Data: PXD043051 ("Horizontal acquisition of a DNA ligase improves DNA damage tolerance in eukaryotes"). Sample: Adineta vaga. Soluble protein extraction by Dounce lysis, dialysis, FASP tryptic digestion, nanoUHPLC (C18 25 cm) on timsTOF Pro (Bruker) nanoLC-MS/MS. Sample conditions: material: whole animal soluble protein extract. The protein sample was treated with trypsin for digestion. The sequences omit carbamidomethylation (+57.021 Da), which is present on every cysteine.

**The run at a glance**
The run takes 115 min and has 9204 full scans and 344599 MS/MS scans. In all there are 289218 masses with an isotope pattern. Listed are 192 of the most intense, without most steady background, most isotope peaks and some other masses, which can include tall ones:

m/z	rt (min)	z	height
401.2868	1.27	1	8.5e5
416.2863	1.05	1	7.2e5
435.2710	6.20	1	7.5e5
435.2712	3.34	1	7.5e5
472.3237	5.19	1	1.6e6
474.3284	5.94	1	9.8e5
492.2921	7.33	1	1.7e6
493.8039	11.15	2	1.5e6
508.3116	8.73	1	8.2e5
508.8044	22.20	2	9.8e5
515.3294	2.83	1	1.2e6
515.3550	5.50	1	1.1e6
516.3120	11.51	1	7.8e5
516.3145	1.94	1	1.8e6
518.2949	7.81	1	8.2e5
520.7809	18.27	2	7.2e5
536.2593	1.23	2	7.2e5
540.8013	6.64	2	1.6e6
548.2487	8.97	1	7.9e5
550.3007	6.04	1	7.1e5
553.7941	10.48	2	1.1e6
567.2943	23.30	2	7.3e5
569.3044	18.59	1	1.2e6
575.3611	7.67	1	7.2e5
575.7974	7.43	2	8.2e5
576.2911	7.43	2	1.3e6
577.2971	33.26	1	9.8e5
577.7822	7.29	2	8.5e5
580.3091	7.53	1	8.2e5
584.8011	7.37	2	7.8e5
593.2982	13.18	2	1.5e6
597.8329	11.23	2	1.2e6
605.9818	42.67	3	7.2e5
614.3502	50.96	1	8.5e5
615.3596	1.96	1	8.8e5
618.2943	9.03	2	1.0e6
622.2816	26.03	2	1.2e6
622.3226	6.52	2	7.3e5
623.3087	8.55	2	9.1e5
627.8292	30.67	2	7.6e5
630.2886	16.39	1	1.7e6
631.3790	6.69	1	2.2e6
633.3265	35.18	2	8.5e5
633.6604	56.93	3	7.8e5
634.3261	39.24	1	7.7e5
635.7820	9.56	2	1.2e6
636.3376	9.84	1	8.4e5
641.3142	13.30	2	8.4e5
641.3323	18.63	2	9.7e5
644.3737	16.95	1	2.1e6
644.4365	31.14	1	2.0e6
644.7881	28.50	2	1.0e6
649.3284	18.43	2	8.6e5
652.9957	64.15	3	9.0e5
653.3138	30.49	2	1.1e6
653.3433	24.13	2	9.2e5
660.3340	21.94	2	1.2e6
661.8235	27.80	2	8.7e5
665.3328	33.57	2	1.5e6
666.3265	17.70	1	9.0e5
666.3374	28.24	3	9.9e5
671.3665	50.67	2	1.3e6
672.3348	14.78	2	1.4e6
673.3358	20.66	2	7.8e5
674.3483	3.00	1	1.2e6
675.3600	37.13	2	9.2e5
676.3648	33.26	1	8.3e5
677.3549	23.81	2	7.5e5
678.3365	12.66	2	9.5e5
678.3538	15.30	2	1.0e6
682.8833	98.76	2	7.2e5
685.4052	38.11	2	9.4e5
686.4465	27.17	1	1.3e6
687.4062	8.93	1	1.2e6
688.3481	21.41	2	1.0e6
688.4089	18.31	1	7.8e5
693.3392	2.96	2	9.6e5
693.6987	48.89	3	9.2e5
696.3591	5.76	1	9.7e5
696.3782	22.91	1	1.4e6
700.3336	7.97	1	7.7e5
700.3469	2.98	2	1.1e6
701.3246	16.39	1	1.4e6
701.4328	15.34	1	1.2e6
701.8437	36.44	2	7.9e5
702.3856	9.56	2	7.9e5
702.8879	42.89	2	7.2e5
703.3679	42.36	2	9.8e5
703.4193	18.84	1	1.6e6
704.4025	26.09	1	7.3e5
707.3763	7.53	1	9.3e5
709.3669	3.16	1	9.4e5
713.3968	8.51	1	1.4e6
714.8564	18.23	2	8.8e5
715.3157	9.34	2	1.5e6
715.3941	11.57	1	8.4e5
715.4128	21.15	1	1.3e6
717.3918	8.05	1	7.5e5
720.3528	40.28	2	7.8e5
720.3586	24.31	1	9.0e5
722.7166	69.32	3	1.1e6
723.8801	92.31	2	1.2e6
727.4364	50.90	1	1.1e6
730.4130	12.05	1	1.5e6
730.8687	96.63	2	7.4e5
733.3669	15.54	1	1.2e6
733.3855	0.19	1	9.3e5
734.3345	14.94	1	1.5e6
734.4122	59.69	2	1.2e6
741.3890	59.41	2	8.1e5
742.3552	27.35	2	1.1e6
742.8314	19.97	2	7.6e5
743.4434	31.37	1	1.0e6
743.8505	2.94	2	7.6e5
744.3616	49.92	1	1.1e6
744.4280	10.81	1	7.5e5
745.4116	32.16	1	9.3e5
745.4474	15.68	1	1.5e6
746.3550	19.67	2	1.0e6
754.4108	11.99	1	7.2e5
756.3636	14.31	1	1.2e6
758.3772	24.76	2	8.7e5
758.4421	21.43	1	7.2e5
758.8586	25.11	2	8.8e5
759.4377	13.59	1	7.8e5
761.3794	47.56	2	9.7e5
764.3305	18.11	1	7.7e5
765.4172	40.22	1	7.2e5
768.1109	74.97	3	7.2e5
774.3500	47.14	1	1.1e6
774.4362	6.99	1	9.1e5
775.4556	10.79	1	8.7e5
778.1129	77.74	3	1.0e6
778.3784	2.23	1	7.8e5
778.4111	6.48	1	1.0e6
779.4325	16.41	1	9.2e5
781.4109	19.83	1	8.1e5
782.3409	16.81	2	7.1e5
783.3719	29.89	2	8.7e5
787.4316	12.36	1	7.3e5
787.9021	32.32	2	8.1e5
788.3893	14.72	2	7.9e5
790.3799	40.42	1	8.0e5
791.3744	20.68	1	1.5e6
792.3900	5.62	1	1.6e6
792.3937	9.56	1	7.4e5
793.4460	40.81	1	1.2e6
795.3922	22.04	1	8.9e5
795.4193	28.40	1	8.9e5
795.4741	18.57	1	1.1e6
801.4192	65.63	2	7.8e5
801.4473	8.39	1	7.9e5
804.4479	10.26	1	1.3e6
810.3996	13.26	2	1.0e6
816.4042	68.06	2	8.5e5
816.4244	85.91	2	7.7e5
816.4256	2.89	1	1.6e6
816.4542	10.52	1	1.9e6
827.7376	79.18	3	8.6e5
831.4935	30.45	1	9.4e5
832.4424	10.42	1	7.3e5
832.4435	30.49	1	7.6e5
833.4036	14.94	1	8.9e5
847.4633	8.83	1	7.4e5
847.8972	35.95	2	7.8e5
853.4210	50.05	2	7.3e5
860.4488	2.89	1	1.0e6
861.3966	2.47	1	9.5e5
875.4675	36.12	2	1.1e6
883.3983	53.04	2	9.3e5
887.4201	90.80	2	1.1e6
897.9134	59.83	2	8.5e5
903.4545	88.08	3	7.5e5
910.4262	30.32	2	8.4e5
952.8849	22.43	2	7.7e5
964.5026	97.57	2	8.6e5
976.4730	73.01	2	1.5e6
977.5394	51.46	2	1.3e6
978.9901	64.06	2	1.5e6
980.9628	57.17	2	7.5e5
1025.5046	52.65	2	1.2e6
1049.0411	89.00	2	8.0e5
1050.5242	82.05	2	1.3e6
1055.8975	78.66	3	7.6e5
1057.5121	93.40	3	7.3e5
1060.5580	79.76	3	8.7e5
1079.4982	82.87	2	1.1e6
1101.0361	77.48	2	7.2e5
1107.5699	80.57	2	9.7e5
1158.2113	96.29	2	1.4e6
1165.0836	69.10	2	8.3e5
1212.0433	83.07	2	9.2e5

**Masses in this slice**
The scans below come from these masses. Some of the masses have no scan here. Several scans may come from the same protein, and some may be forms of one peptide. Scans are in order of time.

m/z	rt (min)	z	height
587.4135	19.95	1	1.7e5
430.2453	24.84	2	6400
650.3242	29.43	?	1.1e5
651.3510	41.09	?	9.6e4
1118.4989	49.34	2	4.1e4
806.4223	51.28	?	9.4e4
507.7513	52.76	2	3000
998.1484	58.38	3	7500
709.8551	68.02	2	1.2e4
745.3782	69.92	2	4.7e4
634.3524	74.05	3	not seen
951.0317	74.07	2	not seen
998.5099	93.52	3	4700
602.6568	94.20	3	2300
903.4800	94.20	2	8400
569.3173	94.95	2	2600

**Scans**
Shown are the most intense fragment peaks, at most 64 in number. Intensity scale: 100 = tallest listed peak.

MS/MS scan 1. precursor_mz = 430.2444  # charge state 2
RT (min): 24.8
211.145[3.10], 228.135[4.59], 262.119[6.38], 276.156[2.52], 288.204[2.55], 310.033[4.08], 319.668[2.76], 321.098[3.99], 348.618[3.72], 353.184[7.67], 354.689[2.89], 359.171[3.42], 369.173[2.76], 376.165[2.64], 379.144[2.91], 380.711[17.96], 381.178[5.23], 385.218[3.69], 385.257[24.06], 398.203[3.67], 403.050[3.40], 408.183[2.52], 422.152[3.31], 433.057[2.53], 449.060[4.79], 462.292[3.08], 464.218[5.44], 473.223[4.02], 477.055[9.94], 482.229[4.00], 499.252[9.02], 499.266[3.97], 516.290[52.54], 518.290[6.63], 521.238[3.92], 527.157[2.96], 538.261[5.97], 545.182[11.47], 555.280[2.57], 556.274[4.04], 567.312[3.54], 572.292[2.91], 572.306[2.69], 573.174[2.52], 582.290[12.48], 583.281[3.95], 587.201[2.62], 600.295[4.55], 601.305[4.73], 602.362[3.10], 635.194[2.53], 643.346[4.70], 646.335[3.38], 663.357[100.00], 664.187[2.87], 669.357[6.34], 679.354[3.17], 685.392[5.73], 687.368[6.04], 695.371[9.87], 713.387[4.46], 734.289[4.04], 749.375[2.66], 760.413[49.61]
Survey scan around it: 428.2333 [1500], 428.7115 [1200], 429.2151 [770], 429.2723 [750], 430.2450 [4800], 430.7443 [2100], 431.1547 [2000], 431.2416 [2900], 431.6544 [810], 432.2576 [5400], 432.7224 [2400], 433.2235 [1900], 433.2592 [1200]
Best match: no reliable match

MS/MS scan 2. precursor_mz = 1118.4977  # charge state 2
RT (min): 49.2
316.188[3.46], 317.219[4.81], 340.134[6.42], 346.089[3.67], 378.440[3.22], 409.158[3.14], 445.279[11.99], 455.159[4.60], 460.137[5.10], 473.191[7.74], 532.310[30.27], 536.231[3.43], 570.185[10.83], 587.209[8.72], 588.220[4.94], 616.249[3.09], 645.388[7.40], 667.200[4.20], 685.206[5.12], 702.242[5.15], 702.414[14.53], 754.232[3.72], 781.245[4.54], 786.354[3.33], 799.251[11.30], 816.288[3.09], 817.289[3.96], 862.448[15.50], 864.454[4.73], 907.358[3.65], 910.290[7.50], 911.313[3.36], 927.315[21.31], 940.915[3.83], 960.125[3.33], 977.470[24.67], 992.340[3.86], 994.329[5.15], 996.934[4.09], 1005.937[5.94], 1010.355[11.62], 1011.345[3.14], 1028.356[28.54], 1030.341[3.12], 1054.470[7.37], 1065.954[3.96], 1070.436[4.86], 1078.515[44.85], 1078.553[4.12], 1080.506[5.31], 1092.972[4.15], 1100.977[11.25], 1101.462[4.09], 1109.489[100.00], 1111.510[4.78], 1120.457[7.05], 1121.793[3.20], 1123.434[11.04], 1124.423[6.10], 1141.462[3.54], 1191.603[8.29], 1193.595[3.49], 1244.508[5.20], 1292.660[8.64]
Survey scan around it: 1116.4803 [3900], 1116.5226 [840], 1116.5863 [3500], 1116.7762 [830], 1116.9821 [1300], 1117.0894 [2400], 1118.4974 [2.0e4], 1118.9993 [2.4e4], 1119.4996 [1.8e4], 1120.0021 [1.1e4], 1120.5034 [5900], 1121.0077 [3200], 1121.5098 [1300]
Best match: no reliable match

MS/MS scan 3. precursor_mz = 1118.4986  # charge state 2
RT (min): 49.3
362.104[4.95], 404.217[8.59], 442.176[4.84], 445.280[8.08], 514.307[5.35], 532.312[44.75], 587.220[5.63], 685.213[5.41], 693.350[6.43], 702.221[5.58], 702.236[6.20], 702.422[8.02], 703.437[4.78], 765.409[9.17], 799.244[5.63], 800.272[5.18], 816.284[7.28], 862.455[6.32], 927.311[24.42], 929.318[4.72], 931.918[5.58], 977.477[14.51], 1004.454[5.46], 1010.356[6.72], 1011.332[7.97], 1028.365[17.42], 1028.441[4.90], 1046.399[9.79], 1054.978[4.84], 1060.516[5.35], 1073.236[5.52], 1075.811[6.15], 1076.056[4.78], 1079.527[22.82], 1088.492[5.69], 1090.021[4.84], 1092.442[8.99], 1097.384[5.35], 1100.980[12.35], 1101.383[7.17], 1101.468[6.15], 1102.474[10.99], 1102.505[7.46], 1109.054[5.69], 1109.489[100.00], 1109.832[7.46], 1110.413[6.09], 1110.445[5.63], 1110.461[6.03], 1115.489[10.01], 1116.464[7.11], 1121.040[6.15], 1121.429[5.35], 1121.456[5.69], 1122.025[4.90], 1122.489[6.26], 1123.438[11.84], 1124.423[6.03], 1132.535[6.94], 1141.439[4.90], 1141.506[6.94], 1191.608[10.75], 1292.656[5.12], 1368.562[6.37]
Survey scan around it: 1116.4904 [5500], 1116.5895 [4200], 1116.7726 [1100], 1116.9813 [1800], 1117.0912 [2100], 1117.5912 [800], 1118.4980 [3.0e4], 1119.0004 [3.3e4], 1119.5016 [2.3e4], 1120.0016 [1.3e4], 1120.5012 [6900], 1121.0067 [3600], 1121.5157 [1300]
Best match: no confident match

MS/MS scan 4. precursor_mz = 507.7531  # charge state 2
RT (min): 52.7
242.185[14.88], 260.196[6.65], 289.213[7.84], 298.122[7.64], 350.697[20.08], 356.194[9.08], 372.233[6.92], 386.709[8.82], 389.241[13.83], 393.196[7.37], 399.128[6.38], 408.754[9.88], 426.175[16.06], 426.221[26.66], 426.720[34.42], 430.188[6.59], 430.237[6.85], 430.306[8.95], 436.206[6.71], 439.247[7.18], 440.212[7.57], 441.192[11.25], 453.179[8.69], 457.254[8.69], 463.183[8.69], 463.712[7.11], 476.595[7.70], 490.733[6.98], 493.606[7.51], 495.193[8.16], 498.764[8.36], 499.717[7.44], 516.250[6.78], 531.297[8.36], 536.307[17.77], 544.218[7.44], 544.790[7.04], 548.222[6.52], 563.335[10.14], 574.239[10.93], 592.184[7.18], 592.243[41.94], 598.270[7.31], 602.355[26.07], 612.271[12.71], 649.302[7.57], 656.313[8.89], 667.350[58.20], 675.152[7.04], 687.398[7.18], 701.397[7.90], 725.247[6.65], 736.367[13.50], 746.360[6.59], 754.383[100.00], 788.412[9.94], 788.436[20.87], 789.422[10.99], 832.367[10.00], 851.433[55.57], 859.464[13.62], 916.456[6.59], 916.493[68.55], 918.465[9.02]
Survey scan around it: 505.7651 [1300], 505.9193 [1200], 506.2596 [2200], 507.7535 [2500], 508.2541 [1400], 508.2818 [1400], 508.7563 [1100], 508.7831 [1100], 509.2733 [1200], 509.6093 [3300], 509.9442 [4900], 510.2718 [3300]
Best match: YPSMFELK - 95%
From: Protein kinase domain-containing protein (XAT740_LOCUS34805, A0A815LQT1, Adineta ricciae)
Identified fragments: 242.19 y2-H2O; 260.20 y2; 389.24 y3; 426.22 y7^2; 495.19 SMFE internal; 536.31 y4; 592.24 PSMFE internal; 667.35 y5; 736.37 y6-H2O; 754.38 y6; 851.43 y7

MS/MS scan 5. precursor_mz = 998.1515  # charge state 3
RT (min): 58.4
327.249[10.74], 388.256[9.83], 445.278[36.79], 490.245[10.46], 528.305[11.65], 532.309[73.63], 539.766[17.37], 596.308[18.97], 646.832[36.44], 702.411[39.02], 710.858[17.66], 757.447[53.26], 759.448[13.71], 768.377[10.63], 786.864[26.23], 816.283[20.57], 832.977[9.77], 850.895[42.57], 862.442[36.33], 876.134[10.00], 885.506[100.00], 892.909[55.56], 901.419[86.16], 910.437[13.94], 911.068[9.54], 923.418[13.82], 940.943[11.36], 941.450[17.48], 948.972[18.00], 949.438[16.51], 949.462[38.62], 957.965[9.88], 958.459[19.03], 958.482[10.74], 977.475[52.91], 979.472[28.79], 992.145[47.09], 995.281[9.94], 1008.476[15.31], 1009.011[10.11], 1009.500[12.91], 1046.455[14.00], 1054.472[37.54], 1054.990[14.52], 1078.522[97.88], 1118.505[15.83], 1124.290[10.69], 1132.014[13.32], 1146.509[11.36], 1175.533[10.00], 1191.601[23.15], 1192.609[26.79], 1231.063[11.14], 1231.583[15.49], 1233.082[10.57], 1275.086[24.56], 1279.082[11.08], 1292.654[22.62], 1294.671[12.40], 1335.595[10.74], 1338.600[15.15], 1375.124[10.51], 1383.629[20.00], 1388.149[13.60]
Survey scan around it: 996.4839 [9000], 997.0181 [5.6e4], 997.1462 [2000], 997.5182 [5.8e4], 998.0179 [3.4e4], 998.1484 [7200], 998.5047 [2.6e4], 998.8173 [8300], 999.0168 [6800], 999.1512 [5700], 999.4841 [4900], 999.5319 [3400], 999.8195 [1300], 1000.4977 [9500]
Best match: not identified

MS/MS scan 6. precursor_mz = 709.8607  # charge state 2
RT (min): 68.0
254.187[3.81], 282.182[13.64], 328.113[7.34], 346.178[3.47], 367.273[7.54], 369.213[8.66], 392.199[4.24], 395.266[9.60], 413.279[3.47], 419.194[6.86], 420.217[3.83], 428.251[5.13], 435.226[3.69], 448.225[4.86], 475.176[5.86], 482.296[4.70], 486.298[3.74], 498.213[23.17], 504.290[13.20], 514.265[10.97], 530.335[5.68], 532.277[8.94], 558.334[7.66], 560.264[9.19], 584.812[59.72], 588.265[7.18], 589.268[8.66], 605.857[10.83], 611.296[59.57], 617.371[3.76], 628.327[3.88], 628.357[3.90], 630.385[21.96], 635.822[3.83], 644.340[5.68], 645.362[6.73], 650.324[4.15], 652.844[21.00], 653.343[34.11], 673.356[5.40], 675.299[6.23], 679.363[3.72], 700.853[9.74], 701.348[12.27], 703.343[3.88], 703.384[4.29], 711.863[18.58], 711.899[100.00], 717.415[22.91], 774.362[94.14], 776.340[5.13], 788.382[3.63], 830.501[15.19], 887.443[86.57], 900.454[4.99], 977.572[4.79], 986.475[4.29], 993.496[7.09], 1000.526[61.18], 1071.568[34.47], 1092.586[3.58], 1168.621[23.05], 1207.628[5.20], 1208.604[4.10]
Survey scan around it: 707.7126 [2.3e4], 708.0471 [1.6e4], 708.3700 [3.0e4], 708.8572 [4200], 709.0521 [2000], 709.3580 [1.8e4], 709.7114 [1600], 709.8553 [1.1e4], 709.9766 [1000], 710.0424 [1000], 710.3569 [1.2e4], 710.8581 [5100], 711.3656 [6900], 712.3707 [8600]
Best match: YSPALLYLCYR - 99%
From: Ubiquitin-like domain-containing protein (XAT740_LOCUS16118, A0A814L2U5, Adineta ricciae)
Identified fragments: 282.18 PAL internal; 369.21 SPAL internal; 395.27 PALL internal; 419.19 b4; 498.21 y3; 514.27 b5-H2O; 532.28 b5; 584.81 y9^2; 611.30 y4; 628.33 y10^2; 645.36 b6; 700.85 parent-H2O^2; 701.35 parent-NH3^2; 774.36 y5; 887.44 y6; 1000.53 y7; 1071.57 y8; 1168.62 y9

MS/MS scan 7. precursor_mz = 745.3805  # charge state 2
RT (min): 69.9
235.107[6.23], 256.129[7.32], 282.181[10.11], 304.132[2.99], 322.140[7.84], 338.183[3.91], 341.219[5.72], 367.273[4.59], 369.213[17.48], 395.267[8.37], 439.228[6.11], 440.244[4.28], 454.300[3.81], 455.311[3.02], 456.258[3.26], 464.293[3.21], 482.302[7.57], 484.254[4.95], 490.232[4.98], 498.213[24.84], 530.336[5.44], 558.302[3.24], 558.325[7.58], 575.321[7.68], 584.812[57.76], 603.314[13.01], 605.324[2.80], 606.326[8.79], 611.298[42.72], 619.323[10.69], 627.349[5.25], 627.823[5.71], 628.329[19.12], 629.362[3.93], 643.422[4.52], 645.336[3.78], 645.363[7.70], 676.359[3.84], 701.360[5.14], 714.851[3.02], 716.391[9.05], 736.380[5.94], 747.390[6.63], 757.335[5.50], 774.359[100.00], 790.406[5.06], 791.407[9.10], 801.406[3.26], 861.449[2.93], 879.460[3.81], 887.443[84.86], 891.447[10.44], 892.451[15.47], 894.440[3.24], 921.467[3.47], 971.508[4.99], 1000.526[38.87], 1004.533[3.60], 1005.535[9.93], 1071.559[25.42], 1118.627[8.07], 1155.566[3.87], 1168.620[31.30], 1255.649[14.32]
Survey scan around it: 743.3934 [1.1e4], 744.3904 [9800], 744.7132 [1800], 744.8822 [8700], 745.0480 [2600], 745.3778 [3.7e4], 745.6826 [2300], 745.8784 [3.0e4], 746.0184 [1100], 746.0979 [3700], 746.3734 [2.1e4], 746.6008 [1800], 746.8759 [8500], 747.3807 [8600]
Compared with scan 6, the neutral mass is about 71.04 Da heavier. Recurring here: scan 6's y4, y5, y6, y7, y8, y9, y9^2 and y10^2. Shifted by that mass: scan 6's b4 to 490.23 (b5 here), b5 to 603.31 (b6 here), b6 to 716.39 (b7 here).
Best match: AYSPALLYLCYR - 99%
From: Ubiquitin-like domain-containing protein (XAT740_LOCUS16118, A0A814L2U5, Adineta ricciae)
Identified fragments: 235.11 b2; 256.13 SPA internal; 282.18 PAL internal; 304.13 b3-H2O; 322.14 b3; 338.18 y2; 369.21 SPAL internal; 395.27 PALL internal; 490.23 b5; 498.21 y3; 558.33 PALLY internal; 575.32 a6; 584.81 y9^2; 603.31 b6; 611.30 y4; 619.32 y10-H2O^2; 628.33 y10^2; 716.39 b7; 736.38 parent-H2O^2; 757.34 y5-NH3; 774.36 y5; 861.45 b8-H2O; 879.46 b8; 887.44 y6; 1000.53 y7; 1071.56 y8; 1168.62 y9; 1255.65 y10

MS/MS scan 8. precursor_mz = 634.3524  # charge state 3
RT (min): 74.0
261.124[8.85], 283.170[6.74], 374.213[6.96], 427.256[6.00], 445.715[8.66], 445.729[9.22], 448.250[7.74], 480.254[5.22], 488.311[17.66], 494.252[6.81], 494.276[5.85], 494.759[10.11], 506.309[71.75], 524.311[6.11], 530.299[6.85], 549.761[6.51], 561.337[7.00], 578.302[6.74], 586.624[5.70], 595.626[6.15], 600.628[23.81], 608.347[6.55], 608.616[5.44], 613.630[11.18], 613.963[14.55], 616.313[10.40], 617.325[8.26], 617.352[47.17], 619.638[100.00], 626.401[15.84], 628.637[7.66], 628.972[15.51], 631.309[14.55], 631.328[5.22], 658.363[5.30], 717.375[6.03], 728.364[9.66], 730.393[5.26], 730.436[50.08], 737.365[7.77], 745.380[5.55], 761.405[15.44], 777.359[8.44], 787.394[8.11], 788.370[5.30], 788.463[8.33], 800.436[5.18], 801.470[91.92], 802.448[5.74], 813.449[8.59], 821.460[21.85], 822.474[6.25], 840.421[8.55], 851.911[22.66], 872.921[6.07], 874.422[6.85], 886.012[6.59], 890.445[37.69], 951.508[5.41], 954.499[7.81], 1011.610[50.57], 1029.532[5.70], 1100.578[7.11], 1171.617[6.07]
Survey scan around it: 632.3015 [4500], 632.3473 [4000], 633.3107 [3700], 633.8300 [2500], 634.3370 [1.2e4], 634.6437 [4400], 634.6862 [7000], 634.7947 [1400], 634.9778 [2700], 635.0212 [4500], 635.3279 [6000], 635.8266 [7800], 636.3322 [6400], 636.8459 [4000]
Best match: MKPYIQEPLALELIDK - 99%
From: Protein kinase domain-containing protein (XAT740_LOCUS34805, A0A815LQT1, Adineta ricciae)
Identified fragments: 261.12 PY internal; 427.26 LALE internal; 445.73 b7^2; 488.31 y4; 494.25 b8^2; 506.31 y9^2; 524.31 PLALE internal; 616.31 b5-NH3; 617.35 y5; 631.31 PYIQE internal; 728.36 PYIQEP internal; 730.44 y6; 761.41 b6; 801.47 y7; 821.46 y14^2; 890.45 b7; 1011.61 y9; 1100.58 b9; 1171.62 b10

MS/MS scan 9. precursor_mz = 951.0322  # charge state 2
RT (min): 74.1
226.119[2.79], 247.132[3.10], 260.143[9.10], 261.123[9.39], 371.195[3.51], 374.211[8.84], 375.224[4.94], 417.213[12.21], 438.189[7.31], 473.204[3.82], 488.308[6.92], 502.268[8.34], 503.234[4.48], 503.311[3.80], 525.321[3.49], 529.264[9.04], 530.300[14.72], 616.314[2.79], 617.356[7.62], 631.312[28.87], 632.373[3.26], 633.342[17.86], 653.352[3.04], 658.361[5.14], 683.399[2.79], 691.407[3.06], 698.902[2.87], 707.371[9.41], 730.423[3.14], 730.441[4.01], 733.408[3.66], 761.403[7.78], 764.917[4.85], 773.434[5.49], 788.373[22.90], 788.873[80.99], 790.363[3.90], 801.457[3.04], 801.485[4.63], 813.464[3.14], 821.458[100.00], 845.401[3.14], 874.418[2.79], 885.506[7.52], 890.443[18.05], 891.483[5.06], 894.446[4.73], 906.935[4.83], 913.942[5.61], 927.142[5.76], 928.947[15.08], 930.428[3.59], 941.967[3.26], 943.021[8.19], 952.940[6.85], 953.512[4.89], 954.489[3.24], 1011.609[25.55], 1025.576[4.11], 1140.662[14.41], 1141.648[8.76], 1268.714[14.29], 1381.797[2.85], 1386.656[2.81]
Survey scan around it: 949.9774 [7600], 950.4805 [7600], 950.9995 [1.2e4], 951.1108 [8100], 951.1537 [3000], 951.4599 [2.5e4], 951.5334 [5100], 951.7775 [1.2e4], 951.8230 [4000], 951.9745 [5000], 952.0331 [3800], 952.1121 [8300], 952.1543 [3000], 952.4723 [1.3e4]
The same neutral mass as scan 8, in a different charge state and at about the same time. Shared peaks include scan 8's b6, b7, y4, y5, y6, y9 and y14^2.
Best match: MKPYIQEPLALELIDK - 99%
From: Protein kinase domain-containing protein (XAT740_LOCUS34805, A0A815LQT1, Adineta ricciae)
Identified fragments: 260.14 b2; 261.12 PY internal; 371.20 IQE internal; 375.22 y3; 488.31 y4; 502.27 PYIQ internal; 503.23 b4-NH3; 616.31 b5-NH3; 617.36 y5; 631.31 PYIQE internal; 633.34 b5; 691.41 y12^2; 707.37 b12^2; 730.44 y6; 733.41 a6; 761.40 b6; 821.46 y14^2; 885.51 y15^2; 890.44 b7; 1011.61 y9; 1140.66 y10; 1268.71 y11; 1381.80 y12

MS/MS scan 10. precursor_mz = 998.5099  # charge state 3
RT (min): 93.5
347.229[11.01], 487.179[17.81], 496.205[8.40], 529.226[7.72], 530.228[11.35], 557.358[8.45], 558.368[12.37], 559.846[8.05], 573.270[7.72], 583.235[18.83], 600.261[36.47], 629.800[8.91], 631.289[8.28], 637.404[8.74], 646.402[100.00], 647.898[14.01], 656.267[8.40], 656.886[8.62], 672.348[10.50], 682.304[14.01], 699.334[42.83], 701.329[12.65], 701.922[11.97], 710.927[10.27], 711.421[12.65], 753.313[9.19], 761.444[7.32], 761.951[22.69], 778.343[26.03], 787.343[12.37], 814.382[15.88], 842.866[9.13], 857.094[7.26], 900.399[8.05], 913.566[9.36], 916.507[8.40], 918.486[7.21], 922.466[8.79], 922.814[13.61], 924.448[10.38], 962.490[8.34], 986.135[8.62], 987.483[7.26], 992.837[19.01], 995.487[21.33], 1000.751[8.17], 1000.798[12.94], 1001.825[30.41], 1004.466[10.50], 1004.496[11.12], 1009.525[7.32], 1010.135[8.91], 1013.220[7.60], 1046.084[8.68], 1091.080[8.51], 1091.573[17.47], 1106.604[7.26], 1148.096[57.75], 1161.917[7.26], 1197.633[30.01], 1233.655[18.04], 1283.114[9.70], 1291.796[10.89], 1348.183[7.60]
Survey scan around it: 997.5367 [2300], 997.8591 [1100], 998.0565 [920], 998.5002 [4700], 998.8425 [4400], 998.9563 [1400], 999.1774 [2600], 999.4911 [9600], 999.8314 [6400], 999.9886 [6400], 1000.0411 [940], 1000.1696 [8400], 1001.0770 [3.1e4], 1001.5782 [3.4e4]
Best match: IDADNAVNSDFFYSE[Methyl]PPLADLKPLLSK - 30%; IDADNAVNSD[Methyl]FFYSEPPLADLKPLLSK - 5%
From: Protein kinase domain-containing protein (XAT740_LOCUS34805, A0A815LQT1, Adineta ricciae), if the peptide is right
Identified fragments (first sequence): 347.23 y3; 529.23 b5; 557.36 y5; 583.24 b6-NH3; 600.26 b6; 637.40 y12-H2O^2; 646.40 y12^2; 682.30 b7-NH3; 699.33 b7; 761.44 y14^2; 900.40 b9; 913.57 y8; 916.51 y16^2; 922.47 y25^3; 992.84 parent-NH3^3; 1091.08 y19^2; 1091.57 y19^2 M+1; 1148.10 y20^2; 1197.63 y21^2; 1291.80 y12

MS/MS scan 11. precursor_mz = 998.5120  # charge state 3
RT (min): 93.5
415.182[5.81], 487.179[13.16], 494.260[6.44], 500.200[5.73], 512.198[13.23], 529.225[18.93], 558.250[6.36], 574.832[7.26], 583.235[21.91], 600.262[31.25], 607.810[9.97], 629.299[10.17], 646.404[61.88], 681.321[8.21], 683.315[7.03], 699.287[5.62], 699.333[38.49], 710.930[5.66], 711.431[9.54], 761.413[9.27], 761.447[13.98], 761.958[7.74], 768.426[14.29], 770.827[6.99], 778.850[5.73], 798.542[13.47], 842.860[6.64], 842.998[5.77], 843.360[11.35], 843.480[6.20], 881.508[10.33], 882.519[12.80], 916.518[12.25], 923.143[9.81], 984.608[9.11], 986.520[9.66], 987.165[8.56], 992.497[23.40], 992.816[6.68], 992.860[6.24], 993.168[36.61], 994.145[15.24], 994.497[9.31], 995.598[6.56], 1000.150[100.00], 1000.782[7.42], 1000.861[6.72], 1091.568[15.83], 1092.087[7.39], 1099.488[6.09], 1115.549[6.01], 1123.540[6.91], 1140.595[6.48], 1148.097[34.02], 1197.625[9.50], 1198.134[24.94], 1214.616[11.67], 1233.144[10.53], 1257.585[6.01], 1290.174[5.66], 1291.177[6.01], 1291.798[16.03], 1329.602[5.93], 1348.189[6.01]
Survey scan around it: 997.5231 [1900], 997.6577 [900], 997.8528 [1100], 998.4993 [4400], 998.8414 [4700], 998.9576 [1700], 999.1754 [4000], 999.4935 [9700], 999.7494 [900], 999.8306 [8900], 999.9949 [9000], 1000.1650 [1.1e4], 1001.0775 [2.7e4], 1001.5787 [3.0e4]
Best match: IDADNAVNSDFFYSE[Methyl]PPLADLKPLLSK - 35%
From: Protein kinase domain-containing protein (XAT740_LOCUS34805, A0A815LQT1, Adineta ricciae), if the peptide is right
Identified fragments: 415.18 b4; 494.26 PPLAD internal; 512.20 b5-NH3; 529.23 b5; 583.24 b6-NH3; 600.26 b6; 646.40 y12^2; 681.32 b7-H2O; 699.33 b7; 761.45 y14^2; 798.54 y7; 916.52 y16^2; 984.61 y9; 992.50 parent-H2O^3; 1148.10 y20^2; 1197.63 y21^2; 1198.13 y21^2 M+1; 1233.14 y22^2; 1290.17 y23^2; 1291.80 y12

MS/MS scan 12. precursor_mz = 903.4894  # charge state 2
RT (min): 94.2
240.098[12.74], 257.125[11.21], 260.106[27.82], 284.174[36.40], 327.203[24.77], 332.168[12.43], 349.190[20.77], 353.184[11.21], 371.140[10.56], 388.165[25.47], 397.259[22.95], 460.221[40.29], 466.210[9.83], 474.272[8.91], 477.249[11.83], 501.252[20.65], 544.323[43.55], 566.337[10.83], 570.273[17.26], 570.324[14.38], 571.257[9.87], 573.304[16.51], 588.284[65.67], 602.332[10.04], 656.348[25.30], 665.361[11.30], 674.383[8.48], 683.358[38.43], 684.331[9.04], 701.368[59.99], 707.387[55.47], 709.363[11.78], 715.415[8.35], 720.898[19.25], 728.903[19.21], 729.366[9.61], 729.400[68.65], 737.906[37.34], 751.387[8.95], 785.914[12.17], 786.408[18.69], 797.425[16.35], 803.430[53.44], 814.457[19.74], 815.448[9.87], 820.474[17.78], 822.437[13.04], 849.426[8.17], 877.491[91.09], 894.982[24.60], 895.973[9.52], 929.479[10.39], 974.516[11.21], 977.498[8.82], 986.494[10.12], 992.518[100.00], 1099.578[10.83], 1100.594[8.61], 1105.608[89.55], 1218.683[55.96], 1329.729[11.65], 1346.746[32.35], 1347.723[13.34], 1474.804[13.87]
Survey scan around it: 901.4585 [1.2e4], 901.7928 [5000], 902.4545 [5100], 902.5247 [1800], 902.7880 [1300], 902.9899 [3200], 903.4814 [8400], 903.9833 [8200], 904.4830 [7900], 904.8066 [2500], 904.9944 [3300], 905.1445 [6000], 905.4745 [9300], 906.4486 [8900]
Best match: SIMQQLLDGLYFIHK - 99%
From: Protein kinase domain-containing protein (XAT740_LOCUS34805, A0A815LQT1, Adineta ricciae)
Identified fragments: 257.13 QQ internal; 260.11 MQ internal; 284.17 y2; 332.17 b3; 388.17 MQQ internal; 397.26 y3; 460.22 b4; 501.25 IMQQ internal; 544.32 y4; 570.27 b5-H2O; 571.26 b5-NH3; 588.28 b5; 665.36 y11-NH3^2; 683.36 b6-H2O; 684.33 b6-NH3; 701.37 b6; 707.39 y5; 728.90 y12-H2O^2; 729.40 y12-NH3^2; 737.91 y12^2; 797.43 b7-NH3; 803.43 y13^2; 814.46 b7; 820.47 y6; 877.49 y7; 894.98 parent-NH3^2; 929.48 b8; 974.52 y8-H2O; 986.49 b9; 992.52 y8; 1099.58 b10; 1105.61 y9; 1218.68 y10; 1329.73 y11-NH3; 1346.75 y11; 1474.80 y12

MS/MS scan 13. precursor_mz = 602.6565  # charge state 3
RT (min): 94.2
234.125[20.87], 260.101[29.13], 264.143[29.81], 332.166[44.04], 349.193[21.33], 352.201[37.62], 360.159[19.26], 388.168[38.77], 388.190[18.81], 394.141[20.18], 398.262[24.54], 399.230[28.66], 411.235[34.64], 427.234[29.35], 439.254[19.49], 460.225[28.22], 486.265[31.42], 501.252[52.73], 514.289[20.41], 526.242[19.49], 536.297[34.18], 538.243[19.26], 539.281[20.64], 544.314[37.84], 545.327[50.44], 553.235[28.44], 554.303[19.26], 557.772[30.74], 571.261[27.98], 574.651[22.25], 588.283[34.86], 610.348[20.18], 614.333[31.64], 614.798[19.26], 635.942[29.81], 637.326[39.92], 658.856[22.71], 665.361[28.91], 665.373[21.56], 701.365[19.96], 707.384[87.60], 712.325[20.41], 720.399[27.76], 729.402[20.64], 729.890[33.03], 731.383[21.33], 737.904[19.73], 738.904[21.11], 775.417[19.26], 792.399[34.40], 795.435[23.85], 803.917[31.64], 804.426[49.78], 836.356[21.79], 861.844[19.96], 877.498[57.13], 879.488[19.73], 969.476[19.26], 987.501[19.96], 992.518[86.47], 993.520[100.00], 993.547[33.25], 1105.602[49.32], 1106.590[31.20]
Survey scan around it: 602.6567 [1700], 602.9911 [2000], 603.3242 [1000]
Same neutral mass as scan 12, in a different charge state and at about the same time. Shared peaks include scan 12's b5, b6, y4, y5, y7, y8, y9 and y12^2.
Best match: SIMQQLLDGLYFIHK - 99%
From: Protein kinase domain-containing protein (XAT740_LOCUS34805, A0A815LQT1, Adineta ricciae)
Identified fragments: 332.17 b3; 388.17 MQQ internal; 439.25 y7^2; 460.23 b4; 501.25 IMQQ internal; 544.31 y4; 571.26 b5-NH3; 588.28 b5; 665.36 y11-NH3^2; 701.37 b6; 707.38 y5; 729.40 y12-NH3^2; 737.90 y12^2; 877.50 y7; 969.48 b9-NH3; 992.52 y8; 993.52 y8 M+1; 1105.60 y9

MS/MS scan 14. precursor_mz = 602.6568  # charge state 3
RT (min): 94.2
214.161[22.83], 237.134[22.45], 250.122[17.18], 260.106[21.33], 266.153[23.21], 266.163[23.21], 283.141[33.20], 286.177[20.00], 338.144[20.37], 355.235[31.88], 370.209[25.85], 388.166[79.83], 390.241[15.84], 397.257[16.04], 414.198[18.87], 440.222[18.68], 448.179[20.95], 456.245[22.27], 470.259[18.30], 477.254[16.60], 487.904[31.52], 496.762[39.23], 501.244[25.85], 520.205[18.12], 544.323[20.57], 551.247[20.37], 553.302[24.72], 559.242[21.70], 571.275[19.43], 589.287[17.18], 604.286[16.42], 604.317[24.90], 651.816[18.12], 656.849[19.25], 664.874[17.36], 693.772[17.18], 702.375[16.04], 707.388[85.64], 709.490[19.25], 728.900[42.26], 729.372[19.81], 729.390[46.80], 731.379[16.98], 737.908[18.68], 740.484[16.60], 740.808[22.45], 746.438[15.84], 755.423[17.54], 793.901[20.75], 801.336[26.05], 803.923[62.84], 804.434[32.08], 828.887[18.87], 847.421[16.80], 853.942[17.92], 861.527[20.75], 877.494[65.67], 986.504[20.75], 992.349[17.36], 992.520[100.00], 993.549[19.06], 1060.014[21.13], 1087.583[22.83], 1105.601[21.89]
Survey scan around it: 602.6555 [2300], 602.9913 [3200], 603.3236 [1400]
Same precursor as scan 13 and at about the same time. The peaks in common include scan 13's y4, y5, y7, y8, y9 and y12^2.
Best match: SIMQQLLDGLYFIHK - 99%
From: Protein kinase domain-containing protein (XAT740_LOCUS34805, A0A815LQT1, Adineta ricciae)
Identified fragments: 266.16 y2-H2O; 355.24 QLL internal; 370.21 QQL internal; 388.17 MQQ internal; 397.26 y3; 470.26 QLLD internal; 496.76 y8^2; 544.32 y4; 553.30 y9^2; 664.87 y11-H2O^2; 707.39 y5; 728.90 y12-H2O^2; 729.39 y12-NH3^2; 737.91 y12^2; 877.49 y7; 986.50 b9; 992.52 y8; 1087.58 y9-H2O; 1105.60 y9

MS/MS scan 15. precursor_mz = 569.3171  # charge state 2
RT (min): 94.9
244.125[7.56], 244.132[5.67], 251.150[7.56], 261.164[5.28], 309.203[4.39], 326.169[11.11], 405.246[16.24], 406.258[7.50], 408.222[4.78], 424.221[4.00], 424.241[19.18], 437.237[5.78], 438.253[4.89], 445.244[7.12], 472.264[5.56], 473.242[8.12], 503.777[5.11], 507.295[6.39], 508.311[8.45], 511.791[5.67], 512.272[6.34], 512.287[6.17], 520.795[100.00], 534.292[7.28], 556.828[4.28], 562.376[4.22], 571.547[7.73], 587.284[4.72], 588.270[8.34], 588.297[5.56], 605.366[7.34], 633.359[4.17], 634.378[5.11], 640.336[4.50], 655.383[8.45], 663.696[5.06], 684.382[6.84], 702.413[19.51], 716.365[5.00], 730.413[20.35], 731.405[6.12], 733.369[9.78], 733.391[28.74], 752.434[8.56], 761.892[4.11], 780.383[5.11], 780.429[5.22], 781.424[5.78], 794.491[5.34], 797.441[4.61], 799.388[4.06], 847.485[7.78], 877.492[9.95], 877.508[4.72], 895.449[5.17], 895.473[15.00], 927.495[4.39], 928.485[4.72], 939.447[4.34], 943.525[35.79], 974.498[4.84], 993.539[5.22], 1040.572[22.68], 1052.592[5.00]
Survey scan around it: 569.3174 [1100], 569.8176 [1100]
Best match: PPPLPEVFNK - 99%
From: Ubiquitin-like domain-containing protein (XAT740_LOCUS16118, A0A814L2U5, Adineta ricciae)
Identified fragments: 244.13 y2-NH3; 326.17 PEV internal; 405.25 b4; 408.22 y3; 437.24 PLPE internal; 472.26 y8^2; 473.24 PEVF internal; 507.30 y4; 511.79 y9-H2O^2; 512.27 y9-NH3^2; 520.80 y9^2; 534.29 PPLPE internal; 587.28 PEVFN internal; 633.36 PPLPEV internal; 716.37 y6-NH3; 730.41 b7; 733.39 y6; 877.49 b8; 943.53 y8; 974.50 b9-NH3; 1040.57 y9

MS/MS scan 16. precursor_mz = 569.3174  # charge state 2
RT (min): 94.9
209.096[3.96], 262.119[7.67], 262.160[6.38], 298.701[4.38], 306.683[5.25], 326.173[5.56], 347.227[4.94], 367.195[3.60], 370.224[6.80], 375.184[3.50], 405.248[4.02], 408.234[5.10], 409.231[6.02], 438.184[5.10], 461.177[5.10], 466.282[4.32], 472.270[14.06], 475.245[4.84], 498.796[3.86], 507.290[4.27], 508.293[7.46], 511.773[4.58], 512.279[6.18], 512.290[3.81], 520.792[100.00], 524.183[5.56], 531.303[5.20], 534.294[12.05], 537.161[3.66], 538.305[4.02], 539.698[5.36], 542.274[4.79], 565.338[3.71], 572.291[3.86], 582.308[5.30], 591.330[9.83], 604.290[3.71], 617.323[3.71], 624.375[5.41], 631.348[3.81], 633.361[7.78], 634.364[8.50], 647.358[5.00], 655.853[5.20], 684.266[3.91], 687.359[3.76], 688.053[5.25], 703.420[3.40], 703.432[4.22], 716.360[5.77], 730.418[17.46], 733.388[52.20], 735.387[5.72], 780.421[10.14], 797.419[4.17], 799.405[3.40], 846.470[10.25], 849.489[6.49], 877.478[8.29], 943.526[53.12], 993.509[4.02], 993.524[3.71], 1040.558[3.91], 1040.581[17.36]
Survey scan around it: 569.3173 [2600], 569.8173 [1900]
Same precursor as scan 15 and at about the same time. Recurring here: that scan's b7, b8, y4, y6, y8, y8^2, y9 and y9^2.
Best match: PPPLPEVFNK - 99%
From: Ubiquitin-like domain-containing protein (XAT740_LOCUS16118, A0A814L2U5, Adineta ricciae)
Identified fragments: 262.12 FN internal; 326.17 PEV internal; 367.20 y6^2; 405.25 b4; 472.27 y8^2; 507.29 y4; 512.28 y9-NH3^2; 520.79 y9^2; 534.29 PPLPE internal; 631.35 b6; 633.36 PPLPEV internal; 716.36 y6-NH3; 730.42 b7; 733.39 y6; 846.47 y7; 849.49 a8; 877.48 b8; 943.53 y8; 1040.58 y9

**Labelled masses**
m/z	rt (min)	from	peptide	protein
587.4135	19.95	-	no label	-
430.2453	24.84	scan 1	no label	-
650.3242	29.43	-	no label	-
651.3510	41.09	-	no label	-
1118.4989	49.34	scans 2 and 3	no label	-
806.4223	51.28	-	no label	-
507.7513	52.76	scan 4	YPSMFELK	Protein kinase domain-containing protein (A0A815LQT1)
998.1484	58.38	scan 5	no label	-
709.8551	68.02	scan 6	YSPALLYLCYR	Ubiquitin-like domain-containing protein (A0A814L2U5)
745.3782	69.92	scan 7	AYSPALLYLCYR	Ubiquitin-like domain-containing protein (A0A814L2U5)
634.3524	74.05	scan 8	MKPYIQEPLALELIDK	Protein kinase domain-containing protein (A0A815LQT1)
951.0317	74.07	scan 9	MKPYIQEPLALELIDK	Protein kinase domain-containing protein (A0A815LQT1)
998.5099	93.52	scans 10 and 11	IDADNAVNSDFFYSE[Methyl]PPLADLKPLLSK (only a guess)	Protein kinase domain-containing protein (A0A815LQT1), if the peptide is right
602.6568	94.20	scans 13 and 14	SIMQQLLDGLYFIHK	Protein kinase domain-containing protein (A0A815LQT1)
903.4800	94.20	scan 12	SIMQQLLDGLYFIHK	Protein kinase domain-containing protein (A0A815LQT1)
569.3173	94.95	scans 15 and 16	PPPLPEVFNK	Ubiquitin-like domain-containing protein (A0A814L2U5)

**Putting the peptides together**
- Scans 4, 8, 9, 12, 13 and 14: 3 peptides of Protein kinase domain-containing protein (XAT740_LOCUS34805, A0A815LQT1, Adineta ricciae). These scans cover residues 131-145, 282-297 and 334-341 of its 379 residues. Scans 10 and 11 may belong here too.
- Scans 6, 7, 15 and 16: 3 peptides of Ubiquitin-like domain-containing protein (XAT740_LOCUS16118, A0A814L2U5, Adineta ricciae). These scans cover residues 72-83 and 102-111 of its 124 residues.